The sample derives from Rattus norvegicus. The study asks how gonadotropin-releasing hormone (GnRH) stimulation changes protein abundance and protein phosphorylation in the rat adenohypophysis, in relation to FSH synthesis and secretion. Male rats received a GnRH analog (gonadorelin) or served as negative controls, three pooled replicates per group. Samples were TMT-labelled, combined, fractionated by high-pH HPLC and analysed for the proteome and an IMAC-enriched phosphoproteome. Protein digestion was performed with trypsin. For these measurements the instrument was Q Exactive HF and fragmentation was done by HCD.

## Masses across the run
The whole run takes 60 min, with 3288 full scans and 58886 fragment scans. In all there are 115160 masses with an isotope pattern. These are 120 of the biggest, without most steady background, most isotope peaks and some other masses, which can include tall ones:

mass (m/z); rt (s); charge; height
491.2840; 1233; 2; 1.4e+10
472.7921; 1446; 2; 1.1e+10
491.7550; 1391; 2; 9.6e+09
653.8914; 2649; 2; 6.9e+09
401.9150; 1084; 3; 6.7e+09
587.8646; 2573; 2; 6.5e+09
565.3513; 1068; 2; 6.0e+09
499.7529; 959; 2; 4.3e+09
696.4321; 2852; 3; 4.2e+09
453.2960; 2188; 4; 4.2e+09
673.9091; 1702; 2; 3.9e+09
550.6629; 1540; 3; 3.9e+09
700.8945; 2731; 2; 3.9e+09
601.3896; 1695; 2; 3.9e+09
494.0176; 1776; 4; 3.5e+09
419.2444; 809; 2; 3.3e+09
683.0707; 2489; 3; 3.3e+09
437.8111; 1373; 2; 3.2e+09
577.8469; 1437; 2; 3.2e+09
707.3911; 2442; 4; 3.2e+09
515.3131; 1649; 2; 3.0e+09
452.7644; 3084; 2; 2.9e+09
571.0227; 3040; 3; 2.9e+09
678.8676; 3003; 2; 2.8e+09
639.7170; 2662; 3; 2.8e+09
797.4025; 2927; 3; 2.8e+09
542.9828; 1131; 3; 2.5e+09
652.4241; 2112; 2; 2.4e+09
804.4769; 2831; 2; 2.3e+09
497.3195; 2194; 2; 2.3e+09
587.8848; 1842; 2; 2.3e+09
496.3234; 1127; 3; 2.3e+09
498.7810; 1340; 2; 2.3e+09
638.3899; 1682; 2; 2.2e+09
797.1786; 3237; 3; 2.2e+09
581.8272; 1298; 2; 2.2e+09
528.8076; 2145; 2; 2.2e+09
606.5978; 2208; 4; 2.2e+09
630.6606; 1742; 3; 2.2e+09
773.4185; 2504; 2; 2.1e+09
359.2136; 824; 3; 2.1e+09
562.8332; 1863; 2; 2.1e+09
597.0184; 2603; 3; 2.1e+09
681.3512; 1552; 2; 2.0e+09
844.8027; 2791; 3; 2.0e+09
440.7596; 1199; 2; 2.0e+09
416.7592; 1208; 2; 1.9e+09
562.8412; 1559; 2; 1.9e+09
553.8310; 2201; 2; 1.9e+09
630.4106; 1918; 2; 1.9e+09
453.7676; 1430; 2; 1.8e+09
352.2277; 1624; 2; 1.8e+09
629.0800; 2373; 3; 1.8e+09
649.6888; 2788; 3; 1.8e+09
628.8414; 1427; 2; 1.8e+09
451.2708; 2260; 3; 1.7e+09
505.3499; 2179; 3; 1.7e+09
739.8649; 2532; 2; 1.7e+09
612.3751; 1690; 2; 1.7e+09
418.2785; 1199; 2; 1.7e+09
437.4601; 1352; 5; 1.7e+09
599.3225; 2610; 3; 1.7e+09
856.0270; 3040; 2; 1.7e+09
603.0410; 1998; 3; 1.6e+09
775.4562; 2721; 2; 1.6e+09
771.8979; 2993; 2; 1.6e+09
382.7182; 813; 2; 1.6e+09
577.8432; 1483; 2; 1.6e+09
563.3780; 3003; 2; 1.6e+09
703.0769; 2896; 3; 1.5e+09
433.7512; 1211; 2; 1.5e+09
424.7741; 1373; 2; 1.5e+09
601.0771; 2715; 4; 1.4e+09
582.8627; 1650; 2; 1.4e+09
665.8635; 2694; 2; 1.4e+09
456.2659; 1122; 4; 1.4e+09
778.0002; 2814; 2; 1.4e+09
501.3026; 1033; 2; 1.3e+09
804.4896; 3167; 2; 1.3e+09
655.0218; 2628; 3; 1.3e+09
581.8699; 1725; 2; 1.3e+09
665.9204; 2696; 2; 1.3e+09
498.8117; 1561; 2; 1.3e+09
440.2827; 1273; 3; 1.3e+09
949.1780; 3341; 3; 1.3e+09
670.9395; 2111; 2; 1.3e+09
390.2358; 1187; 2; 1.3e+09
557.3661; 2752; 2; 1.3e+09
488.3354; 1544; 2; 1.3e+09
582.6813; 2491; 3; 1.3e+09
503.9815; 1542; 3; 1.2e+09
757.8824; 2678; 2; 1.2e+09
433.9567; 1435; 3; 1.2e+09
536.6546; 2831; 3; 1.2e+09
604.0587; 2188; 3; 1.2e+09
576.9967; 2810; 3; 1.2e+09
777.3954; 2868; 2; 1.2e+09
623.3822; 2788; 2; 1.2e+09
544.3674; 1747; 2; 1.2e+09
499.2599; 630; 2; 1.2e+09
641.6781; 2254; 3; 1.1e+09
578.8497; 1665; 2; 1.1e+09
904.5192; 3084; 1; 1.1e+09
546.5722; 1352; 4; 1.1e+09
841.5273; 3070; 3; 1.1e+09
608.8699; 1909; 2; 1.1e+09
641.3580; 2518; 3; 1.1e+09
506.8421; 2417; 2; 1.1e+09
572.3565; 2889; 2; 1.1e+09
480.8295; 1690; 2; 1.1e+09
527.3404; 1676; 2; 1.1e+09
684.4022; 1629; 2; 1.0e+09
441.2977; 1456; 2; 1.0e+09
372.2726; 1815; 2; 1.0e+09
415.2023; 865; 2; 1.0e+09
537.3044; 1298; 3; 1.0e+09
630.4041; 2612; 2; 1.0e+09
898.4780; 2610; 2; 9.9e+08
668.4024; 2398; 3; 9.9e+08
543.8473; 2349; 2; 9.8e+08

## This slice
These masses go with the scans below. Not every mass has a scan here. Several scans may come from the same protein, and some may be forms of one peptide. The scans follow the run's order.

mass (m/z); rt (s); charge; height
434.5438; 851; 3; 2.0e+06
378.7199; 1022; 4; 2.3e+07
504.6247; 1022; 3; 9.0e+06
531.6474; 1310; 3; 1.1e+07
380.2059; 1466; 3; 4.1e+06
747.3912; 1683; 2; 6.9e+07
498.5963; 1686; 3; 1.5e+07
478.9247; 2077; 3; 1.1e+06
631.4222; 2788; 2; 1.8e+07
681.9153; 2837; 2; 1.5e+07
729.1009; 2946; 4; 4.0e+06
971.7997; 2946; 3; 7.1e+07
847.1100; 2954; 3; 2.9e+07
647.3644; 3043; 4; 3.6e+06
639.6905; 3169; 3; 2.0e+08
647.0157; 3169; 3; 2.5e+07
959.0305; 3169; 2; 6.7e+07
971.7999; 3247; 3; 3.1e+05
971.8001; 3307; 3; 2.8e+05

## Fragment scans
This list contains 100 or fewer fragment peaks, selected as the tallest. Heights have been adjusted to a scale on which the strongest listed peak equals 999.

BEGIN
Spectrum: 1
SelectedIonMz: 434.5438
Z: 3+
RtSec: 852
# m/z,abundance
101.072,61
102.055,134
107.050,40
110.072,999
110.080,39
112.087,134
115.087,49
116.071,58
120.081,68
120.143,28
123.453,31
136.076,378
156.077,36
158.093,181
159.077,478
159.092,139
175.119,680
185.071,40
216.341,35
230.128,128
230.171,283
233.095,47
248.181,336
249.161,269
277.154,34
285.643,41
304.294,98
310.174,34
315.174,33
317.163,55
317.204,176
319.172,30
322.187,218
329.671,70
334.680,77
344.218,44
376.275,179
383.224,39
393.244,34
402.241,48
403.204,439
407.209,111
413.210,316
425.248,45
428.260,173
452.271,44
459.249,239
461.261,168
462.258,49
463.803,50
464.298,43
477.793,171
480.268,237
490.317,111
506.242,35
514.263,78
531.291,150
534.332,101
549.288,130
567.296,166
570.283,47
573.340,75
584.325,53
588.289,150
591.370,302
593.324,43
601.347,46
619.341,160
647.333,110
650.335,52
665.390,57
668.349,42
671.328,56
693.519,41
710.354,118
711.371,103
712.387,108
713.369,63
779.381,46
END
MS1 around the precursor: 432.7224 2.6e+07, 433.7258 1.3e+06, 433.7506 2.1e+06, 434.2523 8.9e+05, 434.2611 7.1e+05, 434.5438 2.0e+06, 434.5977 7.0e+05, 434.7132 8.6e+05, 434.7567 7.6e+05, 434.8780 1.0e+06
Peptide: (tmt)-SYSM(ox)EHFR
P(correct): 99%
Other possibilities: none
Matched peaks:
102.06 → E immonium
110.07 → H immonium
112.09 → R-NH3 immonium
120.08 → F immonium
136.08 → Y immonium
158.09 → y1-NH3
175.12 → y1
230.13 → y3++
230.17 → tag ion
285.64 → y4-H2O++
317.20 → b1
322.19 → y2
413.21 → prec-CH4SO+++
452.27 → a2
459.25 → y3
462.26 → b2-H2O
480.27 → b2
549.29 → b3-H2O
567.30 → b3
570.28 → y4-H2O
588.29 → y4
650.34 → b4-CH4SO
671.33 → y5-CH4SO
779.38 → b5-CH4SO

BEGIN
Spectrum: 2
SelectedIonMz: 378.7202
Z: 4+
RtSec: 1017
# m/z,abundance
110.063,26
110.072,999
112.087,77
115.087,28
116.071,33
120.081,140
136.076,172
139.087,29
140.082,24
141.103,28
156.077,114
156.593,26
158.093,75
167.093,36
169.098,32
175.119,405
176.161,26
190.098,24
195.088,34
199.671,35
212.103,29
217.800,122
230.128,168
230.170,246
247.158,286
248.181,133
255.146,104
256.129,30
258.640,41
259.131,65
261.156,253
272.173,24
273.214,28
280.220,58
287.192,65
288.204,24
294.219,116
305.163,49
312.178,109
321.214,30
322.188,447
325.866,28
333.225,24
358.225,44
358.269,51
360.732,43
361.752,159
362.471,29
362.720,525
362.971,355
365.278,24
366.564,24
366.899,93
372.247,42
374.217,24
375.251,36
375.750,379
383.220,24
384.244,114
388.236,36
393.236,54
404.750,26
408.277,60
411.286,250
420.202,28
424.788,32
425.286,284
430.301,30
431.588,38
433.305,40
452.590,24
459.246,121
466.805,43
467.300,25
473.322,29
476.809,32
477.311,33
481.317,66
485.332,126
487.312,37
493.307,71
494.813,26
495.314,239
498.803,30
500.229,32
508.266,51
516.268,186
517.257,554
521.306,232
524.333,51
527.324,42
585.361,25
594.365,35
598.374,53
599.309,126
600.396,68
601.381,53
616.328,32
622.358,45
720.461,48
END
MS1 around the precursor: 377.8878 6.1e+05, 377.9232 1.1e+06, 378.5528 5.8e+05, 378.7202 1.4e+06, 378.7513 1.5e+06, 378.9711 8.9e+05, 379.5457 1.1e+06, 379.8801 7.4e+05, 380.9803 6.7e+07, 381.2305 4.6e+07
Peptide: (tmt)-K(tmt)YVM(ox)GHFR
P(correct): 99%
Other possibilities: none
Matched peaks:
110.07 → H immonium
112.09 → R-NH3 immonium
120.08 → F immonium
136.08 → Y immonium
158.09 → y1-NH3
175.12 → y1
230.13 → y3++
230.17 → tag ion
258.64 → y4++
294.22 → b1++
305.16 → y2-NH3
322.19 → y2
362.72 → prec-CH4SO++++
362.97 → prec-CH4SO++++ isotope
374.22 → prec-H2O++++
375.75 → b2++
425.29 → b3++
459.25 → y3
498.80 → b4++
516.27 → y4
599.31 → y5-CH4SO

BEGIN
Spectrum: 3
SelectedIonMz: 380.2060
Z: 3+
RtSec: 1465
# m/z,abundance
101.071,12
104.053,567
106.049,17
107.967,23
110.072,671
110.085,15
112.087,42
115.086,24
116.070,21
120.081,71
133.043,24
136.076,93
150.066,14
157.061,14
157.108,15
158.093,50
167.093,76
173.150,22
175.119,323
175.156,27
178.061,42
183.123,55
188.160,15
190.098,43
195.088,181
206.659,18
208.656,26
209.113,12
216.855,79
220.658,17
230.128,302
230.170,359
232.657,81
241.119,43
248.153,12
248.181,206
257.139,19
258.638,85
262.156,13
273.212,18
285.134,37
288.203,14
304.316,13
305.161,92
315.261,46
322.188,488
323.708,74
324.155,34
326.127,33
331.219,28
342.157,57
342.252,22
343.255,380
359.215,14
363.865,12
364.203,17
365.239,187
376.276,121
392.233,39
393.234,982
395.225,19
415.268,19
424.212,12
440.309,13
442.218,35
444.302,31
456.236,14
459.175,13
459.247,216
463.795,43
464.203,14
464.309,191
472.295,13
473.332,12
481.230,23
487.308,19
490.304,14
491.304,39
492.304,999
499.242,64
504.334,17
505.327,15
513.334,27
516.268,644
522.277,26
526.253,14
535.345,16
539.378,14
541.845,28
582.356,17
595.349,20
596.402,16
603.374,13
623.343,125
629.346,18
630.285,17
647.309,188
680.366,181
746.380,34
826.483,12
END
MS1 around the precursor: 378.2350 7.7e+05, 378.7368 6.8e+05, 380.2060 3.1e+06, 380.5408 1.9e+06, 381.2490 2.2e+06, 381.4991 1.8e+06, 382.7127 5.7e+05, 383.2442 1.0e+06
Relative to scan 2, this peptide measures about 373.26 Da lighter. Recurring here: that scan's y1, y2, y3, y3++, y4 and y4++.
Peptide: (tmt)-YVMGHFR
P(correct): 99%
Other possibilities: none
Matched peaks:
104.05 → M immonium
110.07 → H immonium
112.09 → R-NH3 immonium
120.08 → F immonium
136.08 → Y immonium
157.11 → y1-H2O
158.09 → y1-NH3
167.09 → GH-CO internal
175.12 → y1
195.09 → GH internal
230.13 → y3++
230.17 → tag ion
257.14 → HF-CO internal
258.64 → y4++
285.13 → HF internal
305.16 → y2-NH3
322.19 → y2
324.16 → y5++
326.13 → MGH internal
342.16 → GHF internal
365.24 → a1
393.23 → b1
442.22 → y3-NH3
459.25 → y3
464.31 → a2
492.30 → b2
499.24 → y4-NH3
516.27 → y4
595.35 → a3
623.34 → b3
630.29 → y5-NH3
647.31 → y5
680.37 → b4
746.38 → y6

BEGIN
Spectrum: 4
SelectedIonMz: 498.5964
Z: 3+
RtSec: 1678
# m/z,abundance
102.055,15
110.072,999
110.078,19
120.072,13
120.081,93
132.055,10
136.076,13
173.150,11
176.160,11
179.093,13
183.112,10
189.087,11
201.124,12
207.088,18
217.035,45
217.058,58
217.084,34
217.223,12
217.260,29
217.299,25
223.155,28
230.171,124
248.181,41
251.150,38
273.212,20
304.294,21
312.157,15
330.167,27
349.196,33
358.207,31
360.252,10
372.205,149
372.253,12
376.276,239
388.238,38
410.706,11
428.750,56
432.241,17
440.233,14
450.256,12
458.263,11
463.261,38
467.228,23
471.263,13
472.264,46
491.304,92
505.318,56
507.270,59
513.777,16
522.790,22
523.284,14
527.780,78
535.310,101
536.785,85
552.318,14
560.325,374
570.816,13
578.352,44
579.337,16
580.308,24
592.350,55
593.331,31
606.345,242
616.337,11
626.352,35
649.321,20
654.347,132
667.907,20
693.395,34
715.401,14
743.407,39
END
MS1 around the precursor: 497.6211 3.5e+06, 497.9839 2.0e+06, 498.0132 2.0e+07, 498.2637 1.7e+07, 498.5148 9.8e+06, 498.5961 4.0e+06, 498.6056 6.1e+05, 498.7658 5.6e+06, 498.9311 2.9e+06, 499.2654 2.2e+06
Peptide: (tmt)-YGGFM(ox)TSEK(tmt)
P(correct): 99%
Other possibilities: none
Matched peaks:
102.06 → E immonium
120.08 → F immonium
136.08 → Y immonium
230.17 → tag ion
376.28 → y1
432.24 → b2-H2O
450.26 → b2
505.32 → y2
507.27 → b3
592.35 → y3
626.35 → a4
654.35 → b4
693.40 → y4

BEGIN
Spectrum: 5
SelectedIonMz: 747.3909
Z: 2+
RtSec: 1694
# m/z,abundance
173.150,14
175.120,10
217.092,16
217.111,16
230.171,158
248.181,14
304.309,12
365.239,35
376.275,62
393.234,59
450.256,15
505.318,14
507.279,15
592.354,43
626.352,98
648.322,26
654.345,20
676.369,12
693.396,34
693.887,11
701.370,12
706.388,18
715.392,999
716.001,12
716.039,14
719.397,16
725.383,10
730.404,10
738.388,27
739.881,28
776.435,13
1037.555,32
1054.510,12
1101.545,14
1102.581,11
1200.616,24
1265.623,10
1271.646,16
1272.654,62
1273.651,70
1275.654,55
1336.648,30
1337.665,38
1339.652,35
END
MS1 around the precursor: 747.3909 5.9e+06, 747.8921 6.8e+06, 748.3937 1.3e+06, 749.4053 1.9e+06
The same neutral mass as scan 4, in a different charge state and at about the same time. Shared peaks include that scan's b2, b3, b4, y1, y2, y3 and y4.
Peptide: (tmt)-YGGFM(ox)TSEK(tmt)
P(correct): 99%
Other possibilities: none
Matched peaks:
230.17 → tag ion
365.24 → a1
376.28 → y1
393.23 → b1
450.26 → b2
505.32 → y2
507.28 → b3
592.35 → y3
626.35 → a4
654.35 → b4
676.37 → y4-NH3
693.40 → y4
715.39 → prec-CH4SO++
738.39 → prec-H2O++
776.44 → y5-CH4SO
1054.51 → b8-CH4SO
1101.55 → y8

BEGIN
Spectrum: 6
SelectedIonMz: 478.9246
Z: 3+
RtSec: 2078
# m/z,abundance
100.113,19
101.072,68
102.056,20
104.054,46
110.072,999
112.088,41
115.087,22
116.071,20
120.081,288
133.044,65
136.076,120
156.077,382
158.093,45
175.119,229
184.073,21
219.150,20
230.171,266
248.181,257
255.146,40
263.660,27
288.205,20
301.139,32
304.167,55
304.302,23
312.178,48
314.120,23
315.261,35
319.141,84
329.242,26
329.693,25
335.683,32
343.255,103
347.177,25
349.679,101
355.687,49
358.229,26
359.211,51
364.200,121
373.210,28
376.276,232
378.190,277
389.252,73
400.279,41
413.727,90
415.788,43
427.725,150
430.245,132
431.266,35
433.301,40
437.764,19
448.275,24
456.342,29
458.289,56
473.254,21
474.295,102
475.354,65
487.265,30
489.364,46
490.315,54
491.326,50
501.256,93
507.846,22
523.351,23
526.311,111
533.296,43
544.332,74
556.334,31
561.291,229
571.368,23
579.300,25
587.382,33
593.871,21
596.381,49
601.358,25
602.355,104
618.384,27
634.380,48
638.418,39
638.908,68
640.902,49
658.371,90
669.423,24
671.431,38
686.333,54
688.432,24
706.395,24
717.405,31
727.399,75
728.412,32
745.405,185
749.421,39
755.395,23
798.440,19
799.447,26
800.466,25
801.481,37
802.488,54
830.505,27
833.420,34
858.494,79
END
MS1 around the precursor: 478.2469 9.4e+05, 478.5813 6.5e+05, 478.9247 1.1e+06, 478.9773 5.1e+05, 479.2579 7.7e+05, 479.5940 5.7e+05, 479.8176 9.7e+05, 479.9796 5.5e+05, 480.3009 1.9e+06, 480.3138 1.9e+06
Peptide: (tmt)-IMQFC(cam)HTLR
P(correct): 99%
Other possibilities: none
Matched peaks:
101.07 → Q immonium
104.05 → M immonium
110.07 → H immonium
112.09 → R-NH3 immonium
120.08 → F immonium
133.04 → C(cam) immonium
158.09 → y1-NH3
175.12 → y1
230.17 → tag ion
255.15 → y4-NH3++
263.66 → y4++
288.21 → y2
315.26 → a1
343.26 → b1
389.25 → y3
473.25 → prec-NH3+++
474.30 → b2
526.31 → y4
602.36 → b3
749.42 → b4

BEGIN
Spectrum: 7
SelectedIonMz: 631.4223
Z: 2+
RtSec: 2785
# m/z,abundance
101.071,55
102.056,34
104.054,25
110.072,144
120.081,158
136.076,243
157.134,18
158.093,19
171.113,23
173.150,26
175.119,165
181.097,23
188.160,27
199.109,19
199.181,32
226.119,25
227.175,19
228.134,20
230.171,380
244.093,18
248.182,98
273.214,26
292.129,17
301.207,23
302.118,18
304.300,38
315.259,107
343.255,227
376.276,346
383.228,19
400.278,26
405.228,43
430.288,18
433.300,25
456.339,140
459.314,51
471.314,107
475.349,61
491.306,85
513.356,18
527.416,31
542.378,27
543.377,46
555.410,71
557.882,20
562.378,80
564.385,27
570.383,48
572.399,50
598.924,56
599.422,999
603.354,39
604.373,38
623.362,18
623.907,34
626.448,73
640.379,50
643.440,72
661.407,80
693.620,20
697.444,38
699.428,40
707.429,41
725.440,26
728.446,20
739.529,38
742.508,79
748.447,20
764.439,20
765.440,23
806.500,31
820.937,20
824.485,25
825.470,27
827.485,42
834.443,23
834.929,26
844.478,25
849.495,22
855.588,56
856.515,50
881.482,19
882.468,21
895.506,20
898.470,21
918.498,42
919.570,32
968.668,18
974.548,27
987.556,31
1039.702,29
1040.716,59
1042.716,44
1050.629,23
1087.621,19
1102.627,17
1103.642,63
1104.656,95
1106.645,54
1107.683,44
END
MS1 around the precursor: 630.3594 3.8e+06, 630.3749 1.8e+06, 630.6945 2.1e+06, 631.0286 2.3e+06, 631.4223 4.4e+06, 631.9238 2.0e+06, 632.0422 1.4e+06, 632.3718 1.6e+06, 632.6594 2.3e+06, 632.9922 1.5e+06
Peptide: (tmt)-LIVALM(ox)K(tmt)
P(correct): 75%
Other possibilities: (tmt)-IIVAIM(ox)K(tmt) - 10%; (tmt)-ILVALM(ox)K(tmt) - 10%
I/L variants: identical fragment masses.
Matched peaks (best match):
104.05 → M immonium
230.17 → tag ion
315.26 → a1
343.26 → b1
376.28 → y1
456.34 → b2
459.31 → y2-CH4SO
527.42 → a3
555.41 → b3
572.40 → y3-CH4SO
599.42 → prec-CH4SO++
626.45 → b4
643.44 → y4-CH4SO
707.43 → y4
739.53 → b5
742.51 → y5-CH4SO
806.50 → y5
855.59 → y6-CH4SO

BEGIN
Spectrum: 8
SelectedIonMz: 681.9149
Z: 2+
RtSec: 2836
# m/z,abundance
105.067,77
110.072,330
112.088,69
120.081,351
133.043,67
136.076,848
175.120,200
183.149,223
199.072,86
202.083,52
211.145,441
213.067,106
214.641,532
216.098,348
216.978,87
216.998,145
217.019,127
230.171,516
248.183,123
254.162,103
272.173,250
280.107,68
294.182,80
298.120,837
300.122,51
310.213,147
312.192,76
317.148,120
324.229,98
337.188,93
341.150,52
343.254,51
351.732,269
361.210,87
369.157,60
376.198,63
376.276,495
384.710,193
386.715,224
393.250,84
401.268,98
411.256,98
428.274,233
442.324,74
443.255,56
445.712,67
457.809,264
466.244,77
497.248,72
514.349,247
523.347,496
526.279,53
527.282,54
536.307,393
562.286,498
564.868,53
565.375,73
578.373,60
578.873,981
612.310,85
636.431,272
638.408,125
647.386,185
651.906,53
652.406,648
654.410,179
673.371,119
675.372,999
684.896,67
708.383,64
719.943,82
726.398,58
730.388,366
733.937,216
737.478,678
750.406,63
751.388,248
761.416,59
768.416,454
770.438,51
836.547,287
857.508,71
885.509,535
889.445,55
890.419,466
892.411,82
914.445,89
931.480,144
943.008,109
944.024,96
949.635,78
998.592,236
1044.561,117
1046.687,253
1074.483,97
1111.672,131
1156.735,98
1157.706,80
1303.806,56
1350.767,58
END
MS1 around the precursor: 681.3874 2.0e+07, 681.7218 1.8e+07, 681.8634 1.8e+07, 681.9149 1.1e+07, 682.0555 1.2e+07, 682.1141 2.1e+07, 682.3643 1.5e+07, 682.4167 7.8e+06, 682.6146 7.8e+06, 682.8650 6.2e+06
Peptide: SQTPLVTLFK(tmt)
P(correct): 99%
Other possibilities: none
Matched peaks:
120.08 → F immonium
199.07 → b2-NH3
216.10 → b2
230.17 → tag ion
300.12 → b3-NH3
317.15 → b3
376.28 → y1
523.35 → y2
527.28 → b5
636.43 → y3
638.41 → y9++
737.48 → y4
836.55 → y5
949.64 → y6
1046.69 → y7

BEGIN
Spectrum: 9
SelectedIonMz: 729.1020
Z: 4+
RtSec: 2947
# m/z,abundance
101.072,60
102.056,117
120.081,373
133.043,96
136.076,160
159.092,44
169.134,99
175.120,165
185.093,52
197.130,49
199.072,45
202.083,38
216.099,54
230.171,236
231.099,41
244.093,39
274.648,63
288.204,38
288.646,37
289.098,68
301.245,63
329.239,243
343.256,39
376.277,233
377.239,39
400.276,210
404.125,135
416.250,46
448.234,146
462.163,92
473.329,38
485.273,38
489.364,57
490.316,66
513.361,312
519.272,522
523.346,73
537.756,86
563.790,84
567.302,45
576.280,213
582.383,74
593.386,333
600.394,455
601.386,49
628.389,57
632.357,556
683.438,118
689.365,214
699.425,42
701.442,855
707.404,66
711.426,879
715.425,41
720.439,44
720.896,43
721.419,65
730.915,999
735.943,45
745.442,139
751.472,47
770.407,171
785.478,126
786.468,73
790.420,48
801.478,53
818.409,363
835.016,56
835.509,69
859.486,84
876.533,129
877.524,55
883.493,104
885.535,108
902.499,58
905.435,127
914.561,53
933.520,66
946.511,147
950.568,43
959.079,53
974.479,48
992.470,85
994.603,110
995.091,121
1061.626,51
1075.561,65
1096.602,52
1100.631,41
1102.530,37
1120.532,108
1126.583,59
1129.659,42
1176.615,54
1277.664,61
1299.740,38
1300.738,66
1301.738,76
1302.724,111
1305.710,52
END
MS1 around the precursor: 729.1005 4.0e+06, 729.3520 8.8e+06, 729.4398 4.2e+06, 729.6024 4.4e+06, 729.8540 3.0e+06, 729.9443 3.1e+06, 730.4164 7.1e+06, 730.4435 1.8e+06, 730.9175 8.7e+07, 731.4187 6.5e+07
Peptide: (tmt)-WC(cam)LESSQC(cam)QDLTTESNLLAC(cam)IR
P(correct): 99%
Other possibilities: none
Matched peaks:
101.07 → Q immonium
102.06 → E immonium
133.04 → C(cam) immonium
159.09 → W immonium
175.12 → y1
230.17 → tag ion
288.20 → y2
404.13 → C(cam)QD internal
416.25 → b1
448.23 → y3
519.27 → y4
576.28 → b2
632.36 → y5
689.37 → b3
745.44 → y6
818.41 → b4
859.49 → y7
905.44 → b5
946.51 → y8
992.47 → b6
1075.56 → y9
1102.53 → b7-H2O
1120.53 → b7
1176.62 → y10
1277.66 → y11

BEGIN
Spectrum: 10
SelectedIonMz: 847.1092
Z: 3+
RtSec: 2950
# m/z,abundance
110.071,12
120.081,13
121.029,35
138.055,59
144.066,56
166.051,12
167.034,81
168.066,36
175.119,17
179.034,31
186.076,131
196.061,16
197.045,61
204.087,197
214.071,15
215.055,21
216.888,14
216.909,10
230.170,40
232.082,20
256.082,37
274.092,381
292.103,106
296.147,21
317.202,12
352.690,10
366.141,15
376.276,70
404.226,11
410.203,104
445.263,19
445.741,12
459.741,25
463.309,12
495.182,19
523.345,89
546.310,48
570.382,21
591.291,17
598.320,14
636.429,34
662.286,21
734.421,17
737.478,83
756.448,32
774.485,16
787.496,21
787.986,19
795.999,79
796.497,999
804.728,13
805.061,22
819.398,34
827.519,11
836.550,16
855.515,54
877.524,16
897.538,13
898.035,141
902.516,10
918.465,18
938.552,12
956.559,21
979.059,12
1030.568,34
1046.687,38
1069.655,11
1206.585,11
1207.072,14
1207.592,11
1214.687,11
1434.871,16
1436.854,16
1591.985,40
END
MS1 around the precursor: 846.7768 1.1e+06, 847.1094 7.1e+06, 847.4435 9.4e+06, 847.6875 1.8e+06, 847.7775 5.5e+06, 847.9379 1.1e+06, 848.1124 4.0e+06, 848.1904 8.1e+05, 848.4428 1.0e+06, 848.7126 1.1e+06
Peptide: (tmt)-SQTPLVTLFK(tmt) with O-linked sugar of composition HexNAc1Hex1NeuAc2 (+947.323 Da) (unlocalised)
P(correct): 90%
Other possibilities: none
Matched peaks:
120.08 → F immonium
138.06 → HexNAc fragment
144.07 → HexNAc fragment
168.07 → HexNAc-2H2O
186.08 → HexNAc-H2O
204.09 → HexNAc
230.17 → tag ion
274.09 → NeuAc-H2O
292.10 → NeuAc
317.20 → b1
366.14 → HexHexNAc
376.28 → y1
445.26 → b2
523.35 → y2
546.31 → b3
636.43 → y3
737.48 → y4
756.45 → b5
796.50 → Y0++
827.52 → a6
836.55 → y5
855.52 → b6
898.04 → Y1++
938.55 → b7-H2O
956.56 → b7
1046.69 → y7
1069.66 → b8
1591.99 → Y0

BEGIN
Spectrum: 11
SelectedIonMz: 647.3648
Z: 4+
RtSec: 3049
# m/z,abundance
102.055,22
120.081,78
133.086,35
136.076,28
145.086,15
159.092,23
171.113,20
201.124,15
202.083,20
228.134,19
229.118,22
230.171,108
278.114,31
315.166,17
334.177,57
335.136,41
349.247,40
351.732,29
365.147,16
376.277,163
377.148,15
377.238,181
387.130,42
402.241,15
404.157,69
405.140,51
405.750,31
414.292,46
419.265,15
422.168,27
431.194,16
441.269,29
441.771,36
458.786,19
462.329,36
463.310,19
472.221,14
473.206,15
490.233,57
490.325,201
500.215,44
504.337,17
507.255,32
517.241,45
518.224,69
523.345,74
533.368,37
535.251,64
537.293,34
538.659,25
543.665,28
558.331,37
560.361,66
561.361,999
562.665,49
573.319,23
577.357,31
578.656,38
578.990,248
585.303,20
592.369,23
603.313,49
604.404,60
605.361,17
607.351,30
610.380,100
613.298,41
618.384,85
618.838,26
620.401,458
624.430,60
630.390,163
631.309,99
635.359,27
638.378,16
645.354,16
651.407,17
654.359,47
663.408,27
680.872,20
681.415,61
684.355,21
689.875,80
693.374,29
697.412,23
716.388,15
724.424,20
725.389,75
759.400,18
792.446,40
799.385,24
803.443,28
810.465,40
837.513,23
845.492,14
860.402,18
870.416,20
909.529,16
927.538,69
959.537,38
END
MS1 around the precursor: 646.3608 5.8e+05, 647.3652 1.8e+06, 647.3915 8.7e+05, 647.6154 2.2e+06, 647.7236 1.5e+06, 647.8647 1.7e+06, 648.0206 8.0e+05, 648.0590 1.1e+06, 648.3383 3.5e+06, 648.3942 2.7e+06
Peptide: unidentified

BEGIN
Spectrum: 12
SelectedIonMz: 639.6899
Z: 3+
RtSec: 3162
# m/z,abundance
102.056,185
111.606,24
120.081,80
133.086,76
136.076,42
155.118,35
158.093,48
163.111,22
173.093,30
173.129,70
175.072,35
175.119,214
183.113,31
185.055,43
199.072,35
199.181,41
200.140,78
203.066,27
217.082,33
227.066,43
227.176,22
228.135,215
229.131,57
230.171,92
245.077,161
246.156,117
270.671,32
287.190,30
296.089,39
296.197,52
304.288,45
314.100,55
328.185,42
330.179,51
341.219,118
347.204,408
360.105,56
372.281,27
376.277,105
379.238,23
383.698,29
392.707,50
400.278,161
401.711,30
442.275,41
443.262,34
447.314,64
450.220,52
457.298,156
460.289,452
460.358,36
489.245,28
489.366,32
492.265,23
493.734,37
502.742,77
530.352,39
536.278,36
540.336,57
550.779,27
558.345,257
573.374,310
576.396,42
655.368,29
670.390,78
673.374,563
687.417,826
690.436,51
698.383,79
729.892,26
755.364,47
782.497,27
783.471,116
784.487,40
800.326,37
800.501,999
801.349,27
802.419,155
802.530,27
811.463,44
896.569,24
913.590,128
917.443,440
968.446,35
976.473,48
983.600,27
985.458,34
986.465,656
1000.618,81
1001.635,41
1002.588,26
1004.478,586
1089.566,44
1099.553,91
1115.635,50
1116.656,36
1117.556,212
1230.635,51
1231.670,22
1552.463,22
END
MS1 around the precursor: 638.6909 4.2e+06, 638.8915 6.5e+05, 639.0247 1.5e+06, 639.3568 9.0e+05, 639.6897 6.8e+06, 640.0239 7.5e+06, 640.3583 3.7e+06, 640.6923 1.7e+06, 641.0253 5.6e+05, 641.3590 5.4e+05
Peptide: (tmt)-GLGTDEDSILNLLTAR
P(correct): 99%
Other possibilities: none
Matched peaks:
102.06 → E immonium
158.09 → y1-NH3
173.09 → TA internal
175.07 → DS-CO internal
175.12 → y1
185.06 → DS-H2O internal
199.07 → TD-H2O internal
199.18 → IL-CO internal
200.14 → LN-CO internal
203.07 → DS internal
217.08 → TD internal
227.07 → DE-H2O internal
227.18 → IL internal
228.14 → LN internal
229.13 → y2-NH3
230.17 → tag ion
245.08 → DE internal
246.16 → y2
287.19 → b1
330.18 → y3-NH3
341.22 → ILN internal
347.20 → y3
360.11 → DED internal
372.28 → a2
400.28 → b2
442.28 → y4-H2O
443.26 → y4-NH3
457.30 → b3
460.29 → y4
530.35 → a4
540.34 → b4-H2O
558.35 → b4
573.37 → y5
655.37 → b5-H2O
670.39 → y6-NH3
673.37 → b5
687.42 → y6
782.50 → y7-H2O
783.47 → y7-NH3
800.50 → y7
802.42 → b6
896.57 → y8-NH3
913.59 → y8
917.44 → b7
983.60 → y9-NH3
986.47 → b8-H2O
1000.62 → y9
1004.48 → b8
1089.57 → a9
1099.55 → b9-H2O
1115.64 → y10
1117.56 → b9
1230.64 → b10

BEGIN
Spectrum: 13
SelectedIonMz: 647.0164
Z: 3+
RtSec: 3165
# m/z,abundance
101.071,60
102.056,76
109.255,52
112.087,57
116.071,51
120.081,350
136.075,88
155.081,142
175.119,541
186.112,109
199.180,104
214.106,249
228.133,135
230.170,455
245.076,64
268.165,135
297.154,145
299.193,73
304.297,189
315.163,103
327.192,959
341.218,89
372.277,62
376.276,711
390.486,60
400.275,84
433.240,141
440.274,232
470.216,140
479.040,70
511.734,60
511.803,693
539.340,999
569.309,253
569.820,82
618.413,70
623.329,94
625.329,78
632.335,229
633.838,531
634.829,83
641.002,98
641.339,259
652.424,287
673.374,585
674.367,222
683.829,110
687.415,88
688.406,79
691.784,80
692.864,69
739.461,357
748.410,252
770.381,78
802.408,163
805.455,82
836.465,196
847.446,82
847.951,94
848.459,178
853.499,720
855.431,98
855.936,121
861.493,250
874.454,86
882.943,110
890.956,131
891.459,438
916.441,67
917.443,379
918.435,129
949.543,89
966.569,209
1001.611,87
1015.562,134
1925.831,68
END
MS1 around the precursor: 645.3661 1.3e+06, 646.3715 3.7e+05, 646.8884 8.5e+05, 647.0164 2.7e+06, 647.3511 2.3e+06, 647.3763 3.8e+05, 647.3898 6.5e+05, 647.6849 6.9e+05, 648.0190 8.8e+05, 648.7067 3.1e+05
Peptide: no reliable match

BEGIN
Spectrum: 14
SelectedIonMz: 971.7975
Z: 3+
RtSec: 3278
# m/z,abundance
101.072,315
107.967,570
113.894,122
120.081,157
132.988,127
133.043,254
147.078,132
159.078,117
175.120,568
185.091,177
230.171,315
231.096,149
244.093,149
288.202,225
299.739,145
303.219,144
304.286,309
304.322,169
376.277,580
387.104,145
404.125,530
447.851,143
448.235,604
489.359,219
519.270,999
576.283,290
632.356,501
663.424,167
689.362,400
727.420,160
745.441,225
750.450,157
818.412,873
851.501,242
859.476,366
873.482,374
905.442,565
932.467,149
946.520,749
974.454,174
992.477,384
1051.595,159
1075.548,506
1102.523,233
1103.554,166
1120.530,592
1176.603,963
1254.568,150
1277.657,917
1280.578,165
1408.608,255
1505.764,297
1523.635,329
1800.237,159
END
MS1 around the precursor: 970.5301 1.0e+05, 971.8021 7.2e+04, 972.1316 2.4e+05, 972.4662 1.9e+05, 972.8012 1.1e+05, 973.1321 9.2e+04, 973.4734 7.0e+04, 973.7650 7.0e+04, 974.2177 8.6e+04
The same neutral mass as scan 9, in a different charge state, but 6 min later. Recurring here: that scan's y4, y5, y6, y7, y8, y9, y10 and y11.
Peptide: (tmt)-WC(cam)LESSQC(cam)QDLTTESNLLAC(cam)IR
P(correct): 99%
Other possibilities: none
Matched peaks:
101.07 → Q immonium
133.04 → C(cam) immonium
175.12 → y1
230.17 → tag ion
231.10 → TE internal
244.09 → QD internal
288.20 → y2
404.13 → C(cam)QD internal
448.24 → y3
519.27 → y4
576.28 → b2
632.36 → y5
689.36 → b3
745.44 → y6
818.41 → b4
859.48 → y7
905.44 → b5
946.52 → y8
974.45 → b6-H2O
992.48 → b6
1075.55 → y9
1102.52 → b7-H2O
1120.53 → b7
1176.60 → y10
1277.66 → y11
1280.58 → b8
1408.61 → b9
1505.76 → y13
1523.64 → b10

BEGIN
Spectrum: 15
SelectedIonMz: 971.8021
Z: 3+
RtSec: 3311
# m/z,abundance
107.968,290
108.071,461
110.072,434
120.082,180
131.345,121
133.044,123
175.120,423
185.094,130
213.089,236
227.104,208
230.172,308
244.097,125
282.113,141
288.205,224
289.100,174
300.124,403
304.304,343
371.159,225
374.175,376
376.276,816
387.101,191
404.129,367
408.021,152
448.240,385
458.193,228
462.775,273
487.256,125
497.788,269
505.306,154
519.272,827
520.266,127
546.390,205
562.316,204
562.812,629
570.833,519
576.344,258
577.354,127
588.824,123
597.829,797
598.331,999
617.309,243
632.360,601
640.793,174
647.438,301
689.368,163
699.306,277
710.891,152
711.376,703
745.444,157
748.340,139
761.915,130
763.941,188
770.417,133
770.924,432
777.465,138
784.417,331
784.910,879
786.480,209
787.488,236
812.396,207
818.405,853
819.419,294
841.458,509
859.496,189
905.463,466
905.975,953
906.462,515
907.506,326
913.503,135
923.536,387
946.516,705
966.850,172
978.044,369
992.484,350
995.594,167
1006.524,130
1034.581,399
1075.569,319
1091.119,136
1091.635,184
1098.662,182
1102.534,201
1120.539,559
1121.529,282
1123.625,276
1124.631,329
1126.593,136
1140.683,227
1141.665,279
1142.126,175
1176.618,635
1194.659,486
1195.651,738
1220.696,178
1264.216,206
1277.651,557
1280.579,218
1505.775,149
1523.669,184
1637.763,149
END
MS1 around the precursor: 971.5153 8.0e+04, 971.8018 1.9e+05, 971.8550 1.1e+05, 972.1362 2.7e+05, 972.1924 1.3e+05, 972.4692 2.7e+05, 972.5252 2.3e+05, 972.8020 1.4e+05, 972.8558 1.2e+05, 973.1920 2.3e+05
Same neutral mass as scan 9, in a different charge state, but 6 min later. The peaks in common include that scan's y4, y5, y6, y7, y8, y9, y10 and y11.
Peptide: (tmt)-WC(cam)LESSQC(cam)QDLTTESNLLAC(cam)IR
P(correct): 99%
Other possibilities: none
Matched peaks:
133.04 → C(cam) immonium
175.12 → y1
230.17 → tag ion
288.21 → y2
404.13 → C(cam)QD internal
448.24 → y3
519.27 → y4
632.36 → y5
689.37 → b3
745.44 → y6
818.41 → b4
859.50 → y7
905.46 → b5
906.46 → b5 isotope
946.52 → y8
992.48 → b6
1075.57 → y9
1102.53 → b7-H2O
1120.54 → b7
1176.62 → y10
1277.65 → y11
1280.58 → b8
1505.78 → y13
1523.67 → b10

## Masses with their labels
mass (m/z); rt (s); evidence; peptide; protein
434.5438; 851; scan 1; (tmt)-SYSM(ox)EHFR; Pomc
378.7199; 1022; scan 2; (tmt)-K(tmt)YVM(ox)GHFR; Pomc
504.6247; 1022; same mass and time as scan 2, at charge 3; (tmt)-K(tmt)YVM(ox)GHFR; Pomc
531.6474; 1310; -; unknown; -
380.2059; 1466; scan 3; (tmt)-YVMGHFR; Pomc
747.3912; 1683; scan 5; (tmt)-YGGFM(ox)TSEK(tmt); Pomc
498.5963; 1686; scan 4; (tmt)-YGGFM(ox)TSEK(tmt); Pomc
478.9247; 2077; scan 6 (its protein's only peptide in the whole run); (tmt)-IMQFC(cam)HTLR; Fhod1 (rests on one peptide)
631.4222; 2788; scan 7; (tmt)-LIVALM(ox)K(tmt) (I or L uncertain); Anxa5
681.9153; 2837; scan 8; SQTPLVTLFK(tmt); Pomc
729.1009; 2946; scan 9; (tmt)-WC(cam)LESSQC(cam)QDLTTESNLLAC(cam)IR; Pomc
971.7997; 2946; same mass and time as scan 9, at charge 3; (tmt)-WC(cam)LESSQC(cam)QDLTTESNLLAC(cam)IR; Pomc
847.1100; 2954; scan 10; (tmt)-SQTPLVTLFK(tmt) plus O-linked sugar of composition HexNAc1Hex1NeuAc2 (+947.323 Da), site not determined; Pomc
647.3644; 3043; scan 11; unknown; -
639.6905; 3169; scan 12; (tmt)-GLGTDEDSILNLLTAR; Anxa5
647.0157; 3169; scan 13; unknown; -
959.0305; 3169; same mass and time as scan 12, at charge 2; (tmt)-GLGTDEDSILNLLTAR; Anxa5
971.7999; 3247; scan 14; (tmt)-WC(cam)LESSQC(cam)QDLTTESNLLAC(cam)IR; Pomc
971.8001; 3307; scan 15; (tmt)-WC(cam)LESSQC(cam)QDLTTESNLLAC(cam)IR; Pomc

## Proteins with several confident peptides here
- Scans 1, 2, 3, 4, 5, 8, 9, 10, 14 and 15: 6 peptides of Pro-opiomelanocortin (Pomc, P01194). These scans cover residues 27-48, 76-83, 124-131 and 205-223 of its 235 residues.
- Scans 7 and 12: 2 peptides of Annexin A5 (Anxa5, P14668). These scans cover residues 28-43 and 78-84 of its 319 residues.